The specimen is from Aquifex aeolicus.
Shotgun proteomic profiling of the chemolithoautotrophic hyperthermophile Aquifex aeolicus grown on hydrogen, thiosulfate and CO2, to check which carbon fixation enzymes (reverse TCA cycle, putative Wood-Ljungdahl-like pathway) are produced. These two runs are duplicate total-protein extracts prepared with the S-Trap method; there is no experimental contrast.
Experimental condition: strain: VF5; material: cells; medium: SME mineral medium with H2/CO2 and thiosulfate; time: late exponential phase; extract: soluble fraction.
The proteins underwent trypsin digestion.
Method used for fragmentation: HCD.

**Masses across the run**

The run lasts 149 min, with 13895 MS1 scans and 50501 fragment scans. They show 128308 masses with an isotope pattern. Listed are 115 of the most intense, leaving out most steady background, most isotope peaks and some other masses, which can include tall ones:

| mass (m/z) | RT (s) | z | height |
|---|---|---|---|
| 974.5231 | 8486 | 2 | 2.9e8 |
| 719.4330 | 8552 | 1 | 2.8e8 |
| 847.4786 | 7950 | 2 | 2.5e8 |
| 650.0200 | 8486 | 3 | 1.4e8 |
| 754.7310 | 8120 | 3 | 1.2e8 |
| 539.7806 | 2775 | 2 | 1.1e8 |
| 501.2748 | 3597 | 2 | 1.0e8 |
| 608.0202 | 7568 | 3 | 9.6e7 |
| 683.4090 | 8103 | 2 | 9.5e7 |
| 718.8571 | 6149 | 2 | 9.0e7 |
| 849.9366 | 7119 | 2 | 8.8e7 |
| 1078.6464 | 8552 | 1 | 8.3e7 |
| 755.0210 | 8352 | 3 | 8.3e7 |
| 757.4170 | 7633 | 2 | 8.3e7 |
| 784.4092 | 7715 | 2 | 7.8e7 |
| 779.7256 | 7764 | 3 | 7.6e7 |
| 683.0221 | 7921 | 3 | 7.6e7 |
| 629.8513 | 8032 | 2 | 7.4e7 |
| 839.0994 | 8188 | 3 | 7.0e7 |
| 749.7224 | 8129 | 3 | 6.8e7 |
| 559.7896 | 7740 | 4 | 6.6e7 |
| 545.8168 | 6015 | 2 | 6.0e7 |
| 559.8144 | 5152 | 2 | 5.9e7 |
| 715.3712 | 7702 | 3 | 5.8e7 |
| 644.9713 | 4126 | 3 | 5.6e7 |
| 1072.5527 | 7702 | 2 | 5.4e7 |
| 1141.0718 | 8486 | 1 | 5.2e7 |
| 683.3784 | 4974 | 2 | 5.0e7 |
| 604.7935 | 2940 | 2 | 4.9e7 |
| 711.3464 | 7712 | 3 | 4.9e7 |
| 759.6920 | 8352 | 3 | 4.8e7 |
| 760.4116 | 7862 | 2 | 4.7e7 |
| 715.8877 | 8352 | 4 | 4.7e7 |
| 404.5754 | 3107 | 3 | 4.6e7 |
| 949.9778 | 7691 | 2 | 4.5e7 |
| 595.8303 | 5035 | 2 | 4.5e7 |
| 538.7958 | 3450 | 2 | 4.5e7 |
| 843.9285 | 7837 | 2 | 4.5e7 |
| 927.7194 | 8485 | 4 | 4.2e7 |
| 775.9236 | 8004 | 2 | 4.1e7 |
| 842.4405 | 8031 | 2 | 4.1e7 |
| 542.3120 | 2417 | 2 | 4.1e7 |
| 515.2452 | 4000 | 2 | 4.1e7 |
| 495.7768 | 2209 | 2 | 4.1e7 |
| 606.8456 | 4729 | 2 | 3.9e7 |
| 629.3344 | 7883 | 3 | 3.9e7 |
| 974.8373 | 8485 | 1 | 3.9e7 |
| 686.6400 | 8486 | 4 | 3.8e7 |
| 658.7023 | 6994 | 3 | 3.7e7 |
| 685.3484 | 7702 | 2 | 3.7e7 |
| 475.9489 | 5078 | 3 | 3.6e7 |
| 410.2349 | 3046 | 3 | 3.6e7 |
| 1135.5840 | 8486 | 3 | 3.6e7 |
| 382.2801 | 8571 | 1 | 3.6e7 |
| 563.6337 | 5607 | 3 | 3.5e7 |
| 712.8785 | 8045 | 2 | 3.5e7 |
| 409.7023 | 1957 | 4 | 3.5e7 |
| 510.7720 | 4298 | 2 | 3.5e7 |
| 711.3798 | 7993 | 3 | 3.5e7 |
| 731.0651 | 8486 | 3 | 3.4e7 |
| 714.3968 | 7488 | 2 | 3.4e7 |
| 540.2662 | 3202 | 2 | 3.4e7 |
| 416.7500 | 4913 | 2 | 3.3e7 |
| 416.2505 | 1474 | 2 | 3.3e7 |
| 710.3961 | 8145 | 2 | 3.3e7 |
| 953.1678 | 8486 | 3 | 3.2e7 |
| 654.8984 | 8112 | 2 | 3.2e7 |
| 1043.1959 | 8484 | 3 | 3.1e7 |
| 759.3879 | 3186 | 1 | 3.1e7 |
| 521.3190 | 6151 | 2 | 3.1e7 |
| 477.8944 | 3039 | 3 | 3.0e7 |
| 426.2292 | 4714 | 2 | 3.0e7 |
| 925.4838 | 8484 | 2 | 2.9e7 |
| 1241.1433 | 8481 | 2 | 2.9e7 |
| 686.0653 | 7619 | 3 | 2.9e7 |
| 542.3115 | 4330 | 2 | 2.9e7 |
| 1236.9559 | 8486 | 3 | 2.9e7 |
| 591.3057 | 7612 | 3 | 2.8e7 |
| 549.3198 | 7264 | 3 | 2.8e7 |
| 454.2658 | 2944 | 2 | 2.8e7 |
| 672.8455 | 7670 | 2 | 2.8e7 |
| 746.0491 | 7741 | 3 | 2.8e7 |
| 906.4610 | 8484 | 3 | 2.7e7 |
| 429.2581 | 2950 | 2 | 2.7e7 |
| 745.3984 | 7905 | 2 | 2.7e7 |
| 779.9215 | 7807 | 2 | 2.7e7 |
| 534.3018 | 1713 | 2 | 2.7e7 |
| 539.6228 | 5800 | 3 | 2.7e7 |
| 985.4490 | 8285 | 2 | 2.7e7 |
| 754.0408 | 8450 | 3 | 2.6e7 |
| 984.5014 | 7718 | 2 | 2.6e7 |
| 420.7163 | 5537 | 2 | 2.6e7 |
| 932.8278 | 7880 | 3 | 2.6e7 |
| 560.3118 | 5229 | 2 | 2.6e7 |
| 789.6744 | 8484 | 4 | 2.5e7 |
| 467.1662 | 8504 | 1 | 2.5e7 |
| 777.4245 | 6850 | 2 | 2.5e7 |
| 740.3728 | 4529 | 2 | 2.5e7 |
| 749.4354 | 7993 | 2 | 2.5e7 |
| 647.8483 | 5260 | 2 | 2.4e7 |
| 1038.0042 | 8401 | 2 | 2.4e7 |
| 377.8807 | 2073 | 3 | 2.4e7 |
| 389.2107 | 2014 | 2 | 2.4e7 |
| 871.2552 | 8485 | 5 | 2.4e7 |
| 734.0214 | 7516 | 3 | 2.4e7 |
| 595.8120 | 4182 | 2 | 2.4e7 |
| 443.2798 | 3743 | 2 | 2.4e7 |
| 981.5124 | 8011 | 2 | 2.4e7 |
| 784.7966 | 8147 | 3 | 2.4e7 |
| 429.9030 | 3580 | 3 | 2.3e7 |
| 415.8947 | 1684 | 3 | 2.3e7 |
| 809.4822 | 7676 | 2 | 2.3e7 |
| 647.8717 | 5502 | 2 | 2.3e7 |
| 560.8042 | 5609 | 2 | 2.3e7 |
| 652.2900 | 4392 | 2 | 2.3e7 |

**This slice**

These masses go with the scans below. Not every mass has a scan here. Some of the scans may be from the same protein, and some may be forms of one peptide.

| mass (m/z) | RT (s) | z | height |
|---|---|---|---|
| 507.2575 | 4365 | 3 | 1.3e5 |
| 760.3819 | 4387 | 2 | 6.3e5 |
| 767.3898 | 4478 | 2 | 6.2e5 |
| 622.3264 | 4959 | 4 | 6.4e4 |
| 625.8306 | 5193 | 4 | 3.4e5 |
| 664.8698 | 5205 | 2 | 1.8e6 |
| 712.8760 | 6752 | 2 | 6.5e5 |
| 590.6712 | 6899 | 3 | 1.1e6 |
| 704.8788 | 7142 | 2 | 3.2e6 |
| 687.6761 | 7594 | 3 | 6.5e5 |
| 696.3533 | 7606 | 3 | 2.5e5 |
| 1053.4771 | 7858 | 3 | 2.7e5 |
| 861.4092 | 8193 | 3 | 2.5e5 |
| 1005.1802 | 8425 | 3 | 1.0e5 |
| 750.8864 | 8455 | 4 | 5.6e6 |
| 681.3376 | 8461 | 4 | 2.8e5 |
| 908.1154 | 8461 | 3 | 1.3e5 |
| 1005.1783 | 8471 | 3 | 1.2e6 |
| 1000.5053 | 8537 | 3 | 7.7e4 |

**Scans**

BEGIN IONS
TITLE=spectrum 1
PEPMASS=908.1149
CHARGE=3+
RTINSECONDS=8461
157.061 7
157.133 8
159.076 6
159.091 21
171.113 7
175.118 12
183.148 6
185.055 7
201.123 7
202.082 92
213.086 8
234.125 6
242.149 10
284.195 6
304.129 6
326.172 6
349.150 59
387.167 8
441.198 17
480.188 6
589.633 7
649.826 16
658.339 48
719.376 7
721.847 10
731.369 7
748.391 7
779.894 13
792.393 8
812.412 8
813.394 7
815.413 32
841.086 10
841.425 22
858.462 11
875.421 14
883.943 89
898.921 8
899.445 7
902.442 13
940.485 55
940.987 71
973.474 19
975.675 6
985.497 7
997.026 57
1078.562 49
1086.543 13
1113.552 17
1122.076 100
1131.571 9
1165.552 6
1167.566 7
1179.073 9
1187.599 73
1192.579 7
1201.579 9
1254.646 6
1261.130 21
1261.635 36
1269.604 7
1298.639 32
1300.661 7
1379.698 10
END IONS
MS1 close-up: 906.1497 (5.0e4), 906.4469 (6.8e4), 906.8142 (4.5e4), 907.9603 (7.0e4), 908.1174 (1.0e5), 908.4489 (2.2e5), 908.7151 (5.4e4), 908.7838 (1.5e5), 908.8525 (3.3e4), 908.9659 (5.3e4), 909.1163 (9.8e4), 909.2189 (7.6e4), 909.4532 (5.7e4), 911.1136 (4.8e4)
Best hit: SNFMSYLIHAVWQQEVWSANRR
Probability: 90%
Lower-ranked matches: nothing close
Peak labels:
y1 175.118
y12 2+ 779.894
y13 2+ 815.413
y14 2+ 883.943
y15 2+ 940.485
y16 2+ 997.026
y17 2+ 1078.562
y18 2+ 1122.076
y19 2+ 1187.599
y20 2+ 1261.130
y20 3+ 841.086
b2 202.082
b3 349.150
b4 480.188
y11-NH3 2+ 721.847
y14-NH3 2+ 875.421
y18-NH3 2+ 1113.552
y19-NH3 2+ 1179.073
b2-NH3 185.055
parent-NH3 3+ 902.442
internal SA 159.076
internal AV 171.113
imm. W 159.091
y20 3+ 13C 841.425
y15 2+ 13C 940.987
y20 2+ 13C 1261.635

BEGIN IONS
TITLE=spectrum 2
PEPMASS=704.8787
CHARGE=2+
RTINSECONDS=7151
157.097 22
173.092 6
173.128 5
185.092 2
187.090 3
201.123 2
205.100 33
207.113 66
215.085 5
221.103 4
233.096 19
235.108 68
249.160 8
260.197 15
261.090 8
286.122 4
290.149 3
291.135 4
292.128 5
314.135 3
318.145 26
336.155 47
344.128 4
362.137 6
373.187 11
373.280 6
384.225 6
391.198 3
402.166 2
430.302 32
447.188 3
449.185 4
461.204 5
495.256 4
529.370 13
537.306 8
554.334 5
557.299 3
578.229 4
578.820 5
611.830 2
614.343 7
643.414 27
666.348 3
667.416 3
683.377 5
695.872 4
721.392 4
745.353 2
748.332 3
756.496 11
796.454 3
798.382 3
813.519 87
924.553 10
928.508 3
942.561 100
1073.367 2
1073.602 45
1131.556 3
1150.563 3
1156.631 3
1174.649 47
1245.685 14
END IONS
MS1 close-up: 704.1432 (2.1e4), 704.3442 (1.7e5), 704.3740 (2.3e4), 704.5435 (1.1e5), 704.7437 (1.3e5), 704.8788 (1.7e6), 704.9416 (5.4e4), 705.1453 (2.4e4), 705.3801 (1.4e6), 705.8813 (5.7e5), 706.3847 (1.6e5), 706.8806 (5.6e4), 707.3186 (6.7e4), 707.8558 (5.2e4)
Best hit: YATMEGLNVGLIK
Probability: 99%
Lower-ranked matches: nothing close
Peak labels:
y2 260.197
y3 373.280
y4 430.302
y5 529.370
y6 643.414
y7 756.496
y8 813.519
y9 942.561
y10 1073.602
y10 2+ 537.306
y11 1174.649
y12 1245.685
b2 235.108
b3 336.155
y9-H2O 924.553
y11-H2O 1156.631
y11-H2O 2+ 578.820
y12-H2O 2+ 614.343
b3-H2O 318.145
b4-H2O 449.185
b5-H2O 578.229
b7-H2O 748.332
b11-H2O 1131.556
a2 207.113
parent-H2O 2+ 695.872
internal VG 157.097
internal AT 173.092
internal TM-CO 205.100
internal TM-H2O 215.085
internal TM 233.096
internal ME 261.090
internal TME-H2O 344.128
internal TME 362.137
internal GLNV 384.225

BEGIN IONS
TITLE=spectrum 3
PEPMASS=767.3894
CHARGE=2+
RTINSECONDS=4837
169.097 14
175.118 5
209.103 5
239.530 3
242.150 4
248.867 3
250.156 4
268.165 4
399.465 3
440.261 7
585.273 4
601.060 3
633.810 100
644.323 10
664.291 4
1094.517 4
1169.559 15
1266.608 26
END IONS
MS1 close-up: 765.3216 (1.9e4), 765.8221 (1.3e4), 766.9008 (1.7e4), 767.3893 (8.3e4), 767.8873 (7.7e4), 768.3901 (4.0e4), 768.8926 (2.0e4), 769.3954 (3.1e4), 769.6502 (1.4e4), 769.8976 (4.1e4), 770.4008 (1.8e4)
Best hit: unknown

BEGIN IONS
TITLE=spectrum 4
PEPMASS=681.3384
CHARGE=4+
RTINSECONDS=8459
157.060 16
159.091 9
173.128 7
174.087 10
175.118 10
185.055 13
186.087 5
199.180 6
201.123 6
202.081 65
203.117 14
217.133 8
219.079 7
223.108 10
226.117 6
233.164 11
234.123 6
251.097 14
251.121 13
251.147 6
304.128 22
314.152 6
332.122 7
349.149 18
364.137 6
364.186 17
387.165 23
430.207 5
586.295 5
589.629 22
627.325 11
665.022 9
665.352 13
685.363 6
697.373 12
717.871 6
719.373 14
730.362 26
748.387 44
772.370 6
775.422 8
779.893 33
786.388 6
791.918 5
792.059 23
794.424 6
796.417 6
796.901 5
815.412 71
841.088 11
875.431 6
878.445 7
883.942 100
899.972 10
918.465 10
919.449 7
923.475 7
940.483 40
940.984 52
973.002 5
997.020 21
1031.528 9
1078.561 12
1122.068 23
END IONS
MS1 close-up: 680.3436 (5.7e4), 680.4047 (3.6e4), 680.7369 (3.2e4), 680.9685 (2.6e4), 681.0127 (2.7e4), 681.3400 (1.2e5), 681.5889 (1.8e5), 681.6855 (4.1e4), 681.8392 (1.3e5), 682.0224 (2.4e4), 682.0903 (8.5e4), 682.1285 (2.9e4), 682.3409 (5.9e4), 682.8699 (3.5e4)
The same neutral mass as scan 1, in a different charge state and at about the same time. Shared peaks include scan 1's y12 2+, y13 2+, y14 2+, y15 2+, y16 2+, y17 2+, y18 2+ and y20 3+.
Best hit: SNFMSYLIHAVWQQEVWSANRR
Probability: 99%
Lower-ranked matches: nothing close
Peak labels:
y1 175.118
y11 2+ 730.362
y12 2+ 779.893
y13 2+ 815.412
y14 2+ 883.942
y14 3+ 589.629
y15 2+ 940.483
y15 3+ 627.325
y16 2+ 997.020
y16 3+ 665.022
y17 2+ 1078.561
y17 3+ 719.373
y18 2+ 1122.068
y18 3+ 748.387
y19 3+ 792.059
y20 3+ 841.088
b2 202.081
b3 349.149
y14-NH3 2+ 875.431
b2-NH3 185.055
b3-NH3 332.122
a2 174.087
internal AN 186.087
internal MS 219.079
internal IH 251.147
internal SYL 364.186
imm. W 159.091
y16 3+ 13C 665.352
y15 2+ 13C 940.984

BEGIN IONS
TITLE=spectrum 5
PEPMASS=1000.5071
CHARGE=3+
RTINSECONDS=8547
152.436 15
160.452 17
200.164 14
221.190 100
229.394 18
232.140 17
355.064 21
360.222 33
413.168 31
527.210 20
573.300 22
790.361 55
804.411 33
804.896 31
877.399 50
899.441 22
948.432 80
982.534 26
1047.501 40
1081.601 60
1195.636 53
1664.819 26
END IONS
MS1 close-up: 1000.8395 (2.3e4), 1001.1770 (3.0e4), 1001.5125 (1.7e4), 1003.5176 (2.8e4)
Best hit: HYLGGLIEVVNPDAEVFVVASGC(+57.02)AAAQGR
Probability: 90%
Lower-ranked matches: nothing close
Peak labels:
y2 232.140
y6 573.300
y8 790.361
y9 877.399
y10 948.432
y11 1047.501
b9 982.534
b10 1081.601
b11 1195.636
b15 2+ 804.411
internal PDAE 413.168

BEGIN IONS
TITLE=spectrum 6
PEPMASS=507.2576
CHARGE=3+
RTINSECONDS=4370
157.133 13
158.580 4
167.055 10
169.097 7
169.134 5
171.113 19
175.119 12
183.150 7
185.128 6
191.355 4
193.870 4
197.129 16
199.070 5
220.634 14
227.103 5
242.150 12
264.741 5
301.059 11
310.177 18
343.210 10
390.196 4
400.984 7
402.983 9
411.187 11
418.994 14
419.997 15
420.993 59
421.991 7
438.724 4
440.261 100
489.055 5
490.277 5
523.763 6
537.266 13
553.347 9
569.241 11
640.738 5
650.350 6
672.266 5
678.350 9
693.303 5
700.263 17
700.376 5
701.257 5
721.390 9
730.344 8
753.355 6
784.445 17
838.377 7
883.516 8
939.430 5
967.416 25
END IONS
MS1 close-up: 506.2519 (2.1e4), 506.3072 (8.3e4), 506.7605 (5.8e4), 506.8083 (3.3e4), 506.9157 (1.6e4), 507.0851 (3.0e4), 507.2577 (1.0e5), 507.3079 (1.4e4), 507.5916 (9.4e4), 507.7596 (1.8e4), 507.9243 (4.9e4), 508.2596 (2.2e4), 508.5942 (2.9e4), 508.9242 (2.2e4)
Best hit: APVPPTDC(+57.02)EIPPAR
Probability: 99%
Lower-ranked matches: nothing close
Peak labels:
y1 175.119
y3 343.210
y4 440.261
y4 2+ 220.634
y5 553.347
b2 169.097
b7 678.350
b8 838.377
b9 967.416
y8-H2O 939.430
a7 650.350
internal PPTD 411.187
internal PPTDC(+57.02)E 700.263

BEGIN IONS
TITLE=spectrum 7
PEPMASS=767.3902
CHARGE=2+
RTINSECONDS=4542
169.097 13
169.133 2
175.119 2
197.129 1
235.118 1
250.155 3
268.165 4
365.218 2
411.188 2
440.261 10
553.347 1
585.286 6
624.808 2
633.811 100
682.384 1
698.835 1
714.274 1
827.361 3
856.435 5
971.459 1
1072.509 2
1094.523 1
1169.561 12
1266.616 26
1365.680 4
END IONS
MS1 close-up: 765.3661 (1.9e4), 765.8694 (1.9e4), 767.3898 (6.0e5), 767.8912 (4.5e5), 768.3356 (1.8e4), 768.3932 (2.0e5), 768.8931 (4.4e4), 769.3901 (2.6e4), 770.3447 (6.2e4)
Relative to scan 6, the neutral mass is about 14.01 Da heavier. Shared peaks include that scan's b2, y1, y4 and y5.
Best hit: APVPPTDC(+71.04)EIPPAR
Probability: 90%
Lower-ranked matches: nothing close
Peak labels:
y1 175.119
y4 440.261
y5 553.347
y6 682.384
y7 856.435
y8 971.459
y9 1072.509
y10 1169.561
y10 2+ 585.286
y11 1266.616
y11 2+ 633.811
y12 1365.680
b2 169.097
b3 268.165
b4 365.218
b10 1094.523
y11-H2O 2+ 624.808
b3-H2O 250.155
internal PV-CO 169.133
internal PV 197.129
internal PPTD 411.188
internal PPTDC(+71.04)E 714.274

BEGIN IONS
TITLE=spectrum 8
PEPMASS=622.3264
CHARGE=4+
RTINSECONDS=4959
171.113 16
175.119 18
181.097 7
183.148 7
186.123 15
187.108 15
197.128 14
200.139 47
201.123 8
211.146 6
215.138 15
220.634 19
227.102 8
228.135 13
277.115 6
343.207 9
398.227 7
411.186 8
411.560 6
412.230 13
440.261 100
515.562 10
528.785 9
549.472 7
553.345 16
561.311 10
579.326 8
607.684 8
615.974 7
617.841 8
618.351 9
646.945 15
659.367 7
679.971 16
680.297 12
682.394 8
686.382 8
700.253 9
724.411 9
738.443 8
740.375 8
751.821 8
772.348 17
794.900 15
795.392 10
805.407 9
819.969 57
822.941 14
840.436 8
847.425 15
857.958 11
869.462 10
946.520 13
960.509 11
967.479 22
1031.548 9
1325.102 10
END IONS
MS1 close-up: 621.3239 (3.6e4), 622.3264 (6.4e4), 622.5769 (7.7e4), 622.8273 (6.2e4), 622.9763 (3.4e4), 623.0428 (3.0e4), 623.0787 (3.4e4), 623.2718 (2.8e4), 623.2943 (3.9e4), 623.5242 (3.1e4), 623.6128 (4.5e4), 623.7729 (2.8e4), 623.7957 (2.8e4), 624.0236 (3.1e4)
Compared with scan 6, this peptide measures about 966.53 Da heavier. Recurring here: that scan's y1, y3, y4, y4 2+ and y5.
Best hit: LPPRDPYKAPVPPTDC(+57.02)EIPPAR
Probability: 90%
Lower-ranked matches: nothing close
Peak labels:
y1 175.119
y3 343.207
y4 440.261
y4 2+ 220.634
y5 553.345
y6 682.394
b2 211.146
b5 579.326
b11 3+ 412.230
b15 2+ 822.941
b17 2+ 967.479
b5-H2O 561.311
a2 183.148
internal PPTD 411.186

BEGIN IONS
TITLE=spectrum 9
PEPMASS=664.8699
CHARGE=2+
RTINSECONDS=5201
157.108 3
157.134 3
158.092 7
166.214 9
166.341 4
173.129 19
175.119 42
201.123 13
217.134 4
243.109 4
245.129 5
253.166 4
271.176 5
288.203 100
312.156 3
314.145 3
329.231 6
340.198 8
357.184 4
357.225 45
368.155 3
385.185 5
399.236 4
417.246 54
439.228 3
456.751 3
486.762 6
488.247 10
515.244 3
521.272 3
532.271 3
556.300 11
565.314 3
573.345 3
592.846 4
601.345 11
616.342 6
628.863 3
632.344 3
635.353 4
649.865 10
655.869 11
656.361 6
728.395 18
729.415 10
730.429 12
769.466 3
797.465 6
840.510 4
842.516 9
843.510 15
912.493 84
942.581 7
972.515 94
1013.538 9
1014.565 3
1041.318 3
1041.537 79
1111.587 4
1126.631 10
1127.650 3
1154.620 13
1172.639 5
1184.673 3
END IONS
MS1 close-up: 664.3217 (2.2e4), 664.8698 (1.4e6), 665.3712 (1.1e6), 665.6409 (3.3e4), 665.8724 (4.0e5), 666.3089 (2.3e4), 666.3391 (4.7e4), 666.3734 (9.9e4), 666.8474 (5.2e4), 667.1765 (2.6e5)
Best hit: SLRPFPVDEIR
Probability: 99%
Lower-ranked matches: nothing close
Peak labels:
y1 175.119
y2 288.203
y3 417.246
y4 532.271
y6 728.395
y8 972.515
y8 2+ 486.762
b2 201.123
b3 357.225
b5 601.345
b7 797.465
b7 2+ 399.236
b8 912.493
b8 2+ 456.751
b9 1041.537
b9 2+ 521.272
b10 1154.620
y1-H2O 157.108
y1-NH3 158.092
y2-NH3 271.176
y4-NH3 515.244
y9-NH3 1111.587
y9-NH3 2+ 556.300
b3-NH3 340.198
a2 173.129
a3 329.231
a9 1013.538
a10 1126.631
parent-H2O 2+ 655.869
parent-NH3 2+ 656.361
internal PF-CO 217.134
internal PF 245.129
internal PVD 312.156

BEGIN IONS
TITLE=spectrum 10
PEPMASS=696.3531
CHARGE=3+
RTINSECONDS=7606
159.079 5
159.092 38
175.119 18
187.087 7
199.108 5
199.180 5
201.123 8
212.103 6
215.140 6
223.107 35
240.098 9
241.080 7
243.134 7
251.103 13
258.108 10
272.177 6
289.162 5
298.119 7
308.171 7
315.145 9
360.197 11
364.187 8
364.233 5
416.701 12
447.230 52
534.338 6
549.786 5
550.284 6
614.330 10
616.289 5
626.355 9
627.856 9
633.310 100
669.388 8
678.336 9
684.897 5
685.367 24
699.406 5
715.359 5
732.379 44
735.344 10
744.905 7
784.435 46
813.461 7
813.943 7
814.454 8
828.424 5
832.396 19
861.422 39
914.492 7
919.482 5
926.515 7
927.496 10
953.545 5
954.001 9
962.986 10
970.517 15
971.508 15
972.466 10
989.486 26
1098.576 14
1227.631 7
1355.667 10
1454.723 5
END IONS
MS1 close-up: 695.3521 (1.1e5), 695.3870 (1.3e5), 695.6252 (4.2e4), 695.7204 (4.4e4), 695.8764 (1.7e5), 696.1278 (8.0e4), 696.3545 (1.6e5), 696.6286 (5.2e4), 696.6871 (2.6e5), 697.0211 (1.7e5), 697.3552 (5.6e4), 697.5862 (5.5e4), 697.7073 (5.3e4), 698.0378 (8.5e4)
Best hit: SYLIHAVWQQEVWSANR
Probability: 99%
Lower-ranked matches: nothing close
Peak labels:
y1 175.119
y2 289.162
y3 360.197
y4 447.230
y5 633.310
y6 732.379
y7 861.422
y8 989.486
b2 251.103
b3 364.187
b5 614.330
b6 685.367
b7 784.435
b8 970.517
b9 1098.576
b9 2+ 549.786
b11 1355.667
b11 2+ 678.336
y5-NH3 616.289
y6-NH3 715.359
a2 223.107
internal QE-H2O 240.098
internal QE 258.108
internal HAV 308.171
internal WQ 315.145
internal LIH 364.233
imm. W 159.092
b9 2+ 13C 550.284

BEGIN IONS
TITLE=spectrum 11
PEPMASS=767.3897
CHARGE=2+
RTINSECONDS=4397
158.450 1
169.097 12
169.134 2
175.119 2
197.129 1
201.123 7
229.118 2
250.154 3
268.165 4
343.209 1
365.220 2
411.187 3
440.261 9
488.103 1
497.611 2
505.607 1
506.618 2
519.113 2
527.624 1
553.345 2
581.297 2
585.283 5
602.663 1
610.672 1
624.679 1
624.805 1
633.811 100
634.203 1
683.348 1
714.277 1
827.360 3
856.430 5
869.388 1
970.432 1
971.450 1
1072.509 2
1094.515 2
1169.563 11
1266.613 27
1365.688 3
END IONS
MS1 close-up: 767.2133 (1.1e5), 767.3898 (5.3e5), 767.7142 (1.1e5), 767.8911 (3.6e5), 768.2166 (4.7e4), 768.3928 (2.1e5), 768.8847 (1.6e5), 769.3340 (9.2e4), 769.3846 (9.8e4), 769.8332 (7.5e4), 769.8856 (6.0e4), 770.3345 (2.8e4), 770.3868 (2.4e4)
Against scan 6, this peptide measures about 14.01 Da heavier. The peaks in common include that scan's b2, y1, y3, y4 and y5.
Best hit: APVPPTDC(+57.02)E(+14.02)IPPAR
Probability: 90%
Lower-ranked matches: nothing close
Peak labels:
y1 175.119
y3 343.209
y4 440.261
y5 553.345
y7 856.430
y8 971.450
y9 1072.509
y10 1169.563
y10 2+ 585.283
y11 1266.613
y11 2+ 633.811
y12 1365.688
y12 2+ 683.348
b2 169.097
b3 268.165
b4 365.220
b10 1094.515
y11-H2O 2+ 624.805
b3-H2O 250.154
internal PV-CO 169.134
internal PV 197.129
internal PPTD 411.187
internal PPTDC(+57.02)E(+14.02) 714.277

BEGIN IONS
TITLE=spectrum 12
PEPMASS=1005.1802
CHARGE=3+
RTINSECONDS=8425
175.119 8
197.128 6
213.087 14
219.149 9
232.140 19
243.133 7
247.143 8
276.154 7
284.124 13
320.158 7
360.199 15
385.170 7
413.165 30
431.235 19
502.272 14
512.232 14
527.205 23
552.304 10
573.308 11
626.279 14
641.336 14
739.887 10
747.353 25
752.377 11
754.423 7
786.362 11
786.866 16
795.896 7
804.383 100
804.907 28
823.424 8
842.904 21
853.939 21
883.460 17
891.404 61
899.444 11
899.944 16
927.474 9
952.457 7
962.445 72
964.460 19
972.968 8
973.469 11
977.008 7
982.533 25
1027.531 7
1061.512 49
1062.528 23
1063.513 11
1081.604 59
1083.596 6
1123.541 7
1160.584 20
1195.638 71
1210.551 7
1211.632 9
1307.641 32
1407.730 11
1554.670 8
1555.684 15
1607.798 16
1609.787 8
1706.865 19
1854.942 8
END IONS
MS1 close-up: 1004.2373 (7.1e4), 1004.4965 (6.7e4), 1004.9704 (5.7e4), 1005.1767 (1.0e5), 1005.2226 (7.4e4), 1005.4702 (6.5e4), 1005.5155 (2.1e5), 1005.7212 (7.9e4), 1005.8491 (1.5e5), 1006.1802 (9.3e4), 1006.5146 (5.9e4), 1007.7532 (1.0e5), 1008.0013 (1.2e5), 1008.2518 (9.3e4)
Compared with scan 5, this peptide measures about 14.02 Da heavier. The peaks in common include scan 5's b9, b10, b11, y2 and y6. Shifted by that mass: scan 5's y8 to 804.383, y9 to 891.404, y10 to 962.445, y11 to 1061.512.
Best hit: HYLGGLIEVVNPDAEVFVVASGC(+71.04)AAAQGR
Probability: 90%
Lower-ranked matches: nothing close
Peak labels:
y1 175.119
y2 232.140
y3 360.199
y4 431.235
y5 502.272
y6 573.308
y7 747.353
y8 804.383
y9 891.404
y10 962.445
y11 1061.512
y12 1160.584
y13 1307.641
b6 641.336
b7 754.423
b8 883.460
b9 982.533
b10 1081.604
b11 1195.638
b13 1407.730
b14 2+ 739.887
b15 1607.798
b16 1706.865
b16 2+ 853.939
b17 2+ 927.474
b18 2+ 977.008
b15-NH3 2+ 795.896
internal PD 213.087
internal VF-CO 219.149
internal IE 243.133
internal VF 247.143
internal PDA 284.124
internal PDAE 413.165
internal PDAEV 512.232

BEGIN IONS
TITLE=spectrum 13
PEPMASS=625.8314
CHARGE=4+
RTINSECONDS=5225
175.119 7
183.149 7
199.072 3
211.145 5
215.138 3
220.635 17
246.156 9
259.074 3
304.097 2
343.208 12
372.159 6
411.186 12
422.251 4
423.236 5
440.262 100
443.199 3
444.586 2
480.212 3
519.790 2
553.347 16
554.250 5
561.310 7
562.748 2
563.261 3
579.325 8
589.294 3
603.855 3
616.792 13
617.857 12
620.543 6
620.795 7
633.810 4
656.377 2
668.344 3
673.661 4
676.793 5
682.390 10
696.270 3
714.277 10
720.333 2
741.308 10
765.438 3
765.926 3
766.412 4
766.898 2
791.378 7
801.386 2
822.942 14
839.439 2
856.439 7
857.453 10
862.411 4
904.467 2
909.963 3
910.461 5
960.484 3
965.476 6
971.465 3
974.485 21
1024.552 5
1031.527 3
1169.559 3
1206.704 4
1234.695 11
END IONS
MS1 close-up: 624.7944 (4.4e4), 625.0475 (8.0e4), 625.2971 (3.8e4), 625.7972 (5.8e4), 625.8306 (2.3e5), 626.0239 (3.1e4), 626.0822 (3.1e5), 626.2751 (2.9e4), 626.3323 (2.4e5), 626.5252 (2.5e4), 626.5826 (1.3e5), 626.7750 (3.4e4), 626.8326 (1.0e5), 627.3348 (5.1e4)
Against scan 8, this peptide measures about 14.02 Da heavier. Recurring here: scan 8's b5, b15 2+, y1, y3, y4, y4 2+, y5 and y6. Shifted by that mass, divided by the ion's charge: scan 8's b17 2+ to 974.485.
Best hit: LPPRDPYKAPVPPTDC(+71.04)EIPPAR
Probability: 90%
Lower-ranked matches: nothing close
Peak labels:
y1 175.119
y2 246.156
y3 343.208
y4 440.262
y4 2+ 220.635
y5 553.347
y6 682.390
y7 856.439
y8 971.465
y10 1169.559
y11 2+ 633.810
b2 211.145
b5 579.325
b7 839.439
b9 2+ 519.790
b11 1234.695
b11 2+ 617.857
b12 3+ 444.586
b15 2+ 822.942
b16 2+ 909.963
b17 2+ 974.485
y4-H2O 422.251
y4-NH3 423.236
b5-H2O 561.310
b17-H2O 2+ 965.476
a2 183.149
a11 1206.704
internal C(+71.04)E 304.097
internal PPTD 411.186
internal PYKAPV 656.377
internal PPTDC(+71.04)E 714.277
b16 2+ 13C 910.461

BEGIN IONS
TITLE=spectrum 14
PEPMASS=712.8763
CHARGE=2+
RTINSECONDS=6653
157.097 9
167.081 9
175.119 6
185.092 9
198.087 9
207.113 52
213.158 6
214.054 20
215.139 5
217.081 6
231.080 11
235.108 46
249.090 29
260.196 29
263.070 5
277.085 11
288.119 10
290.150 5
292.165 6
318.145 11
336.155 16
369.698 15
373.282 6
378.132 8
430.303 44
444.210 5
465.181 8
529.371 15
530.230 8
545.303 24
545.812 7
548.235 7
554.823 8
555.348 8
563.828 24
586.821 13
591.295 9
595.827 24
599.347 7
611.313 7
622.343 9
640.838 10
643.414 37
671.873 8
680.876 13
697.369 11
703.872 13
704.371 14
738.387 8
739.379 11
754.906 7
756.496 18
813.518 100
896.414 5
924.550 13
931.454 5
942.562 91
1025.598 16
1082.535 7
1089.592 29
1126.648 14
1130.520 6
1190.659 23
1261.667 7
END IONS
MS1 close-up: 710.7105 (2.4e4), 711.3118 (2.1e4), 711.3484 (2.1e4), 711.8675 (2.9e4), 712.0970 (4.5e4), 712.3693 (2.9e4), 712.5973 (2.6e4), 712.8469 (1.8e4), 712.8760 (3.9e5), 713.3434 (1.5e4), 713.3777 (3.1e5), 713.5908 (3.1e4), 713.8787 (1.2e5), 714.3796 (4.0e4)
Relative to scan 2, this peptide measures about 16.00 Da heavier. Recurring here: scan 2's y2, y3, y4, y5, y6, y7, y8 and y9. Moved by the same mass, divided by the ion's charge: scan 2's y10 to 1089.592, y10 2+ to 545.303.
Best hit: YATM(+15.99)EGLNVGLIK
Probability: 99%
Lower-ranked matches: nothing close
Peak labels:
y2 260.196
y3 373.282
y4 430.303
y5 529.371
y6 643.414
y7 756.496
y8 813.518
y9 942.562
y10 1089.592
y10 2+ 545.303
y11 2+ 595.827
b2 235.108
b3 336.155
y9-H2O 924.550
y10-CH4SO 1025.598
y11-CH4SO 1126.648
y11-CH4SO 2+ 563.828
y11-H2O 2+ 586.821
y12-H2O 2+ 622.343
b3-H2O 318.145
b4-H2O 465.181
b5-CH4SO 548.235
b9-CH4SO 931.454
a2 207.113
parent-CH4SO 2+ 680.876
parent-H2O 2+ 703.872
internal VG 157.097
internal TM(+15.99)-H2O 231.080
internal TM(+15.99) 249.090
internal M(+15.99)E 277.085
internal TM(+15.99)E 378.132
parent-H2O 2+ 13C 704.371

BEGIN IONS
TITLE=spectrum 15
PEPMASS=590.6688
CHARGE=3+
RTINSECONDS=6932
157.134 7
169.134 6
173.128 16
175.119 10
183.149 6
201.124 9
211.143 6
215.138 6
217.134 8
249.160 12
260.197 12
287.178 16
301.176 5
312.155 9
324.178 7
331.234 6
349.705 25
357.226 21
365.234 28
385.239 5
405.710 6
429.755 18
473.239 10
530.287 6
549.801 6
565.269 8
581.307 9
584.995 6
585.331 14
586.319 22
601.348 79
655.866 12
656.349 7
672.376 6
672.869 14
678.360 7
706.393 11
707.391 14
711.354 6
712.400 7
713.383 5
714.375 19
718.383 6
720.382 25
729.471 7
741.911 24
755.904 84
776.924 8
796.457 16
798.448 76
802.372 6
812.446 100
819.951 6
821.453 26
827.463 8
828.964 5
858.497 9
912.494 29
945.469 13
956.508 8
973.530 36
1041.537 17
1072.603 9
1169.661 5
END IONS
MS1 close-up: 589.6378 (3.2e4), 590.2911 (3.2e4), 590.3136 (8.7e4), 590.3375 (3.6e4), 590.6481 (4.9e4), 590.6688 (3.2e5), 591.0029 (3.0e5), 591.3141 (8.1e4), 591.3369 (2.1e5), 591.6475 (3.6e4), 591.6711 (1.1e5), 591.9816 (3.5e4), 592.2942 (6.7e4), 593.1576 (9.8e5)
Compared with scan 9, the neutral mass is about 441.26 Da heavier. Recurring here: that scan's b2, b3, b5, b8 and b9. Moved by the same mass, divided by the ion's charge: that scan's y2 to 729.471 (y6 here), y3 to 858.497 (y7 here), y4 to 973.530 (y8 here), y6 to 1169.661 (y10 here), y8 2+ to 707.391 (y12 2+ here).
Best hit: SLRPFPVDEIREALK
Probability: 99%
Lower-ranked matches: nothing close
Peak labels:
y2 260.197
y3 331.234
y6 729.471
y6 2+ 365.234
y7 858.497
y7 2+ 429.755
y8 973.530
y9 1072.603
y10 1169.661
y10 2+ 585.331
y12 2+ 707.391
b2 201.124
b3 357.226
b5 601.348
b5 2+ 301.176
b6 2+ 349.705
b8 912.494
b9 1041.537
b11 2+ 655.866
b12 2+ 720.382
b13 2+ 755.904
b14 2+ 812.446
y8-NH3 956.508
y13-NH3 2+ 776.924
a2 173.128
parent-NH3 3+ 584.995
internal PVD 312.155

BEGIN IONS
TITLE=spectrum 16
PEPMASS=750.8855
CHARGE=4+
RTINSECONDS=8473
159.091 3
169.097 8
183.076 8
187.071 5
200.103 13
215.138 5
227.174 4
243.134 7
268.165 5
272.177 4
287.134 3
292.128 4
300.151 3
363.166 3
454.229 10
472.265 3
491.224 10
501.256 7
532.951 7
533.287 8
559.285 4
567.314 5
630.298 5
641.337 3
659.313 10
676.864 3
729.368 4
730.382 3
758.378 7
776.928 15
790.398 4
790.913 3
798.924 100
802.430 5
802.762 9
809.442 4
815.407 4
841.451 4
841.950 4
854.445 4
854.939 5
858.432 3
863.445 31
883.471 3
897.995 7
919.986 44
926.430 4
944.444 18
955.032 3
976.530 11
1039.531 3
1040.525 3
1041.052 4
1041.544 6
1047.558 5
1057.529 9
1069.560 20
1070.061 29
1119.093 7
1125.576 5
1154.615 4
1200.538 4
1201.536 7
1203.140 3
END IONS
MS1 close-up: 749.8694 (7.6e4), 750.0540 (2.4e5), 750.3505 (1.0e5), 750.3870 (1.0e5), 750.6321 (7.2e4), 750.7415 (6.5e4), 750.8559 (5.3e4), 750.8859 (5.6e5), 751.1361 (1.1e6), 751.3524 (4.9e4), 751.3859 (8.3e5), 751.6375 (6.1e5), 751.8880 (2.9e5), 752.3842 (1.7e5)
Best hit: none found

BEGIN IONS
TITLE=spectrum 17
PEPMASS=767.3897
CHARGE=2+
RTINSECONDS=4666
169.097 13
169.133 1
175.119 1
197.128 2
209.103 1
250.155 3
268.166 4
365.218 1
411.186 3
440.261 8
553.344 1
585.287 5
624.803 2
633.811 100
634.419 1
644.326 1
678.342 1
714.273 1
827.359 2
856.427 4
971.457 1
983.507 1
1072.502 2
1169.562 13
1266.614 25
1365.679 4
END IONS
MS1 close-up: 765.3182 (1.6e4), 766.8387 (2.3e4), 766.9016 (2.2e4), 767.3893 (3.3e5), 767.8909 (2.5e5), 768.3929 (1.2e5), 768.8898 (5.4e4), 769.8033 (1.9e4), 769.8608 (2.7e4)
The same precursor as scan 11, but 4 min later. The peaks in common include that scan's y7, y8, y9, y10, y10 2+, y11, y11 2+ and y12.
Best hit: APVPPTDC(+57.02)E(+14.02)IPPAR
Probability: 90%
Lower-ranked matches: nothing close
Peak labels:
y1 175.119
y4 440.261
y5 553.344
y7 856.427
y8 971.457
y9 1072.502
y10 1169.562
y10 2+ 585.287
y11 1266.614
y11 2+ 633.811
y12 1365.679
b2 169.097
b3 268.166
b4 365.218
b7 678.342
y11-H2O 2+ 624.803
b3-H2O 250.155
internal PV-CO 169.133
internal PV 197.128
internal PPTD 411.186
internal PPTDC(+57.02)E(+14.02) 714.273

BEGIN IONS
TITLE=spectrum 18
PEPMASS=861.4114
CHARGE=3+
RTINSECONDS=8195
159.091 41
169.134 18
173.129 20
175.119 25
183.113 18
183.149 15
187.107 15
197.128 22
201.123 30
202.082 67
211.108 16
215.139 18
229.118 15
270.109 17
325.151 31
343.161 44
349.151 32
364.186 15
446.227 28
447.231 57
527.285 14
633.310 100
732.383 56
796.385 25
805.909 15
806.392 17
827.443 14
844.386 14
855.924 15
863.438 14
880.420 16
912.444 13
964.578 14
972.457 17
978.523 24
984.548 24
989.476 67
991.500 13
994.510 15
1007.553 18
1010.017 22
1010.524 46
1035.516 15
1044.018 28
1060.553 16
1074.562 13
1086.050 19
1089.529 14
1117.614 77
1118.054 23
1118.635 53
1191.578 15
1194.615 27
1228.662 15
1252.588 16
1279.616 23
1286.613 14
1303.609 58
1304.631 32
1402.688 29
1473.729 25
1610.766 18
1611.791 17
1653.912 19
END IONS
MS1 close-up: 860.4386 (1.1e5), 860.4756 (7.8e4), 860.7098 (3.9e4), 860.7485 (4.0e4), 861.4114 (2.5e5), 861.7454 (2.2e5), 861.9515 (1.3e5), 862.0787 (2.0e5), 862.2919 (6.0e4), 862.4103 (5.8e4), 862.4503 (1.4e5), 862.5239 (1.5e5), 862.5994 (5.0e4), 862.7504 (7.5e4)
Relative to scan 1, this peptide measures about 140.11 Da lighter. Shared peaks include scan 1's b2, b3 and y1.
Best hit: SNFM(+15.99)SYLIHAVWQQEVWSANR
Probability: 99%
Lower-ranked matches: nothing close
Peak labels:
y1 175.119
y4 447.231
y5 633.310
y6 732.383
y8 989.476
y10 1303.609
y11 1402.688
y12 1473.729
y13 1610.766
y13 2+ 805.909
y17 2+ 1044.018
b2 202.082
b3 349.151
b8 972.457
b11 1279.616
y7-NH3 844.386
y10-NH3 1286.613
y16-H2O 2+ 991.500
y17-NH3 2+ 1035.516
internal EV-CO 201.123
internal EV-H2O 211.108
internal EV 229.118
internal SYL 364.186
imm. W 159.091

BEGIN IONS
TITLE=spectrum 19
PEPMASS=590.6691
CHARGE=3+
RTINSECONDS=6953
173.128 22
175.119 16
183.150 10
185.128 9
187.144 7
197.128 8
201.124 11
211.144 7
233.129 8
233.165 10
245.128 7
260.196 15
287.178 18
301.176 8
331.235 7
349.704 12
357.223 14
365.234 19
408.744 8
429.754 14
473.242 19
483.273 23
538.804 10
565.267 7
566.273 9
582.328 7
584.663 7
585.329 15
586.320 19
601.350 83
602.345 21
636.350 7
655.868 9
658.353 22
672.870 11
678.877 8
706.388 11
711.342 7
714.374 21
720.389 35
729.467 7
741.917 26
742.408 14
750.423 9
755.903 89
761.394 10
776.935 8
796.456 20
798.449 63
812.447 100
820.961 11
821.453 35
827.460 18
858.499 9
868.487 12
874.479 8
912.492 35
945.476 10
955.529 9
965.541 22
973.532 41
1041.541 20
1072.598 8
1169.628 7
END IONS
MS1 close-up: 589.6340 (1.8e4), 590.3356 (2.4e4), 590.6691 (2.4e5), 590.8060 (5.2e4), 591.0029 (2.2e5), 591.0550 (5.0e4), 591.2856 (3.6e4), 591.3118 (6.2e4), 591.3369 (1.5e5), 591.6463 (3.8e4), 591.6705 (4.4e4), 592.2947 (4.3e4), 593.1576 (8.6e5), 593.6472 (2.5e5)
The same precursor as scan 15 and at about the same time. The peaks in common include that scan's y3, y6, y6 2+, y7, y7 2+, y8, y9 and y10 2+.
Best hit: SLRPFPVDEIREALK
Probability: 99%
Lower-ranked matches: nothing close
Peak labels:
y2 260.196
y3 331.235
y6 729.467
y6 2+ 365.234
y7 858.499
y7 2+ 429.754
y8 973.532
y9 1072.598
y10 2+ 585.329
b2 201.124
b3 357.223
b5 601.350
b5 2+ 301.176
b6 2+ 349.704
b8 912.492
b9 1041.541
b11 2+ 655.868
b12 2+ 720.389
b13 2+ 755.903
b14 2+ 812.447
y8-H2O 955.529
y13-NH3 2+ 776.935
a2 173.128
parent-H2O 3+ 584.663
internal AL 185.128
internal PV 197.128
internal PF 245.128

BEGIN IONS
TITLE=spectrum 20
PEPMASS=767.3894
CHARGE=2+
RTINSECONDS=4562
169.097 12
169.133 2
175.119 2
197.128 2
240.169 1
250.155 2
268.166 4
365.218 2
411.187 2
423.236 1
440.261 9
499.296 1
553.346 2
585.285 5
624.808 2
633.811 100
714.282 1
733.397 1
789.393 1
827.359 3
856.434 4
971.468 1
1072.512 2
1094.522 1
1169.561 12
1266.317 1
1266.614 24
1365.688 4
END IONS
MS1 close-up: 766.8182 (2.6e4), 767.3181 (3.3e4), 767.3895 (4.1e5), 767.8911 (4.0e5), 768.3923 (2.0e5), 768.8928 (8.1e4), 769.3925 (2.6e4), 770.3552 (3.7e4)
Same precursor as scan 7 and at about the same time. Recurring here: scan 7's y7, y8, y9, y10, y10 2+, y11, y11 2+ and y12.
Best hit: APVPPTDC(+71.04)EIPPAR
Probability: 75%
Lower-ranked matches: nothing close
Peak labels:
y1 175.119
y4 440.261
y5 553.346
y7 856.434
y8 971.468
y9 1072.512
y10 1169.561
y10 2+ 585.285
y11 1266.614
y11 2+ 633.811
y12 1365.688
b2 169.097
b3 268.166
b4 365.218
b10 1094.522
y4-NH3 423.236
y11-H2O 2+ 624.808
b3-H2O 250.155
a3 240.169
internal PV-CO 169.133
internal PV 197.128
internal PPTD 411.187

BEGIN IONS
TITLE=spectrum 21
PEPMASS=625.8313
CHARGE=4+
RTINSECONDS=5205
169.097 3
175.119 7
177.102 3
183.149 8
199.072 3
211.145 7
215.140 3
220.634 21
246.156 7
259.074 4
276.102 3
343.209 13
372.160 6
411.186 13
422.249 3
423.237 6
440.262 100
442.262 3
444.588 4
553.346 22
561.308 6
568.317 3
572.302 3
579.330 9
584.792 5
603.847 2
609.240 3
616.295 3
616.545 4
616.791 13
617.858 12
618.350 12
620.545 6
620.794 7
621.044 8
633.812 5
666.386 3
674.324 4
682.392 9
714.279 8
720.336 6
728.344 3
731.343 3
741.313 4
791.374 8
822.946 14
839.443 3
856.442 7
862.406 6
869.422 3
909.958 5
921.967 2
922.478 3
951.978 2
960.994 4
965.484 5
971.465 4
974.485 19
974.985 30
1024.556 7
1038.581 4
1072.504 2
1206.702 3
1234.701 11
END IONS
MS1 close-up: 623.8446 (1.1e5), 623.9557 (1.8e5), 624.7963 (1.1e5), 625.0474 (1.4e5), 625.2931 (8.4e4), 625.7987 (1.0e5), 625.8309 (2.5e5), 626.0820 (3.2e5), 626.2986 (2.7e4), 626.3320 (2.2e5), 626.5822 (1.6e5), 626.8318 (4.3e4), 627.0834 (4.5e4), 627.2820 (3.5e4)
Same precursor as scan 13 and at about the same time. Recurring here: that scan's y3, y4, y4 2+, y5, y6, y7, y8 and y11 2+.
Best hit: LPPRDPYKAPVPPTDC(+71.04)EIPPAR
Probability: 90%
Lower-ranked matches: nothing close
Peak labels:
y1 175.119
y2 246.156
y3 343.209
y4 440.262
y4 2+ 220.634
y5 553.346
y6 682.392
y7 856.442
y8 971.465
y9 1072.504
y11 2+ 633.812
b2 211.145
b5 579.330
b7 839.443
b9 1038.581
b10 2+ 568.317
b11 1234.701
b11 2+ 617.858
b12 2+ 666.386
b12 3+ 444.588
b15 2+ 822.946
b16 2+ 909.958
b17 2+ 974.485
y4-H2O 422.249
y4-NH3 423.237
b5-H2O 561.308
b17-H2O 2+ 965.484
a2 183.149
a11 1206.702
internal AP 169.097
internal PPTD 411.186
internal PPTDC(+71.04)E 714.279
b17 2+ 13C 974.985

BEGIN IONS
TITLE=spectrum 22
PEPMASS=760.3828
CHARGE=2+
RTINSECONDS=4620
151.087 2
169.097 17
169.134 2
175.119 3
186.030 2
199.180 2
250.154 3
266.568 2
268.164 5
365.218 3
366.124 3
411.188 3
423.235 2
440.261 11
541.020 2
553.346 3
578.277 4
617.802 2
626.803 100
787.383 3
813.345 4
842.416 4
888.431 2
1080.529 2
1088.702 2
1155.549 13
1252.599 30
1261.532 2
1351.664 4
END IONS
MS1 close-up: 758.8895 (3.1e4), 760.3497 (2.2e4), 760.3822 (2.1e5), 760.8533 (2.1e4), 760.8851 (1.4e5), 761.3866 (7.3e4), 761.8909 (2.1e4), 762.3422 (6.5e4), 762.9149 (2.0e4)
The same neutral mass as scan 6, in a different charge state, but 4 min later. Shared peaks include that scan's b2, y1, y4 and y5.
Best hit: APVPPTDC(+57.02)EIPPAR
Probability: 99%
Lower-ranked matches: nothing close
Peak labels:
y1 175.119
y4 440.261
y5 553.346
y7 842.416
y10 1155.549
y10 2+ 578.277
y11 1252.599
y11 2+ 626.803
y12 1351.664
b2 169.097
b3 268.164
b4 365.218
y4-NH3 423.235
y11-H2O 2+ 617.802
b2-H2O 151.087
b3-H2O 250.154
internal PPTD 411.188

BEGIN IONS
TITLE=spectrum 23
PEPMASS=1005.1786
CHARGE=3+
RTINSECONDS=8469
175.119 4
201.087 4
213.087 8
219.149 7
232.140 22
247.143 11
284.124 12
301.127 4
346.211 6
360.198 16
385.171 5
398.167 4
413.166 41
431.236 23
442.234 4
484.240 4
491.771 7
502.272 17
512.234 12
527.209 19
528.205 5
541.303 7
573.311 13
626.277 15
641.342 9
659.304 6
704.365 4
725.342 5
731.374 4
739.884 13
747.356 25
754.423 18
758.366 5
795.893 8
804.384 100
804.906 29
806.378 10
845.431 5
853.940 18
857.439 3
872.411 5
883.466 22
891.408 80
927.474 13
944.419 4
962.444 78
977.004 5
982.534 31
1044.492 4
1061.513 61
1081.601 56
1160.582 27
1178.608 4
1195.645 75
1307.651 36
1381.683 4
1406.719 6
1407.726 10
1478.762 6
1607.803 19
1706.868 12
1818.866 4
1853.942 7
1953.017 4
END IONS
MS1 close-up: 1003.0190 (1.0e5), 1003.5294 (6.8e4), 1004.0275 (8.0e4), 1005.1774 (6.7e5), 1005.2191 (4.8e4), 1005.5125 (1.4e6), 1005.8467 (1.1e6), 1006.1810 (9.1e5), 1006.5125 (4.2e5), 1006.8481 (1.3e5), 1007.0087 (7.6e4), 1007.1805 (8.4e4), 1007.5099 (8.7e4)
Same precursor as scan 12. The peaks in common include that scan's y6, y7, y8, y9, y10, y11, y12 and y13.
Best hit: HYLGGLIEVVNPDAEVFVVASGC(+71.04)AAAQGR
Probability: 90%
Lower-ranked matches: nothing close
Peak labels:
y1 175.119
y2 232.140
y3 360.198
y4 431.236
y5 502.272
y6 573.311
y7 747.356
y8 804.384
y9 891.408
y10 962.444
y11 1061.513
y12 1160.582
y13 1307.651
y14 1406.719
y18 1818.866
b2 301.127
b6 641.342
b7 754.423
b8 883.466
b8 2+ 442.234
b9 982.534
b9 2+ 491.771
b10 1081.601
b10 2+ 541.303
b11 1195.645
b13 1407.726
b13 2+ 704.365
b14 1478.762
b14 2+ 739.884
b15 1607.803
b16 1706.868
b16 2+ 853.940
b17 1853.942
b17 2+ 927.474
b18 1953.017
b18 2+ 977.004
y11-NH3 1044.492
b11-NH3 1178.608
b14-NH3 2+ 731.374
b15-NH3 2+ 795.893
b16-NH3 2+ 845.431
internal AE 201.087
internal PD 213.087
internal VF-CO 219.149
internal VF 247.143
internal PDA 284.124
internal VFV 346.211
internal NPDA 398.167
internal PDAE 413.166
internal PDAEV 512.234
internal PDAEVF 659.304

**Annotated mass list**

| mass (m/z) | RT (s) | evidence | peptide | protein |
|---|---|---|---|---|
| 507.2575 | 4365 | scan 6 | APVPPTDC(+57.02)EIPPAR | forA2 |
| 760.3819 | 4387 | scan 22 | APVPPTDC(+57.02)EIPPAR | forA2 |
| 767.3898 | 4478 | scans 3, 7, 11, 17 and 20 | APVPPTDC(+71.04)EIPPAR | forA2 |
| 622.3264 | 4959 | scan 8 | LPPRDPYKAPVPPTDC(+57.02)EIPPAR | forA2 |
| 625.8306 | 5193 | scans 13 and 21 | LPPRDPYKAPVPPTDC(+71.04)EIPPAR | forA2 |
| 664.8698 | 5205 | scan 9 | SLRPFPVDEIR | forA2 |
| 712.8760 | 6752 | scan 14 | YATM(+15.99)EGLNVGLIK | forA2 |
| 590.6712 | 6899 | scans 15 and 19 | SLRPFPVDEIREALK | forA2 |
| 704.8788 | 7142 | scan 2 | YATMEGLNVGLIK | forA2 |
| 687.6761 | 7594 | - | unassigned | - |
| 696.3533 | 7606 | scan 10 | SYLIHAVWQQEVWSANR | forA2 |
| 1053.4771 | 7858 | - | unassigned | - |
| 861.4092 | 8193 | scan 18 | SNFM(+15.99)SYLIHAVWQQEVWSANR | forA2 |
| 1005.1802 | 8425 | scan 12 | HYLGGLIEVVNPDAEVFVVASGC(+71.04)AAAQGR | forA2 |
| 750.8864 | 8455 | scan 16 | unassigned | - |
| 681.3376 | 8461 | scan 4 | SNFMSYLIHAVWQQEVWSANRR | forA2 |
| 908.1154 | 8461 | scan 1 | SNFMSYLIHAVWQQEVWSANRR | forA2 |
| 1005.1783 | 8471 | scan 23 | HYLGGLIEVVNPDAEVFVVASGC(+71.04)AAAQGR | forA2 |
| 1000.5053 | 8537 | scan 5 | HYLGGLIEVVNPDAEVFVVASGC(+57.02)AAAQGR | forA2 |

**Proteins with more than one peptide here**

- Scans 1, 2, 4, 5, 6, 7, 8, 9, 10, 11, 12, 13, 14, 15, 17, 18, 19, 21, 22 and 23: 9 peptides of Ferredoxin oxidoreductase alpha subunit (forA2, O67229). These scans cover residues 203-224, 234-255, 262-290, 295-307 and 310-324 of its 389 residues. Scan 20 may belong here too.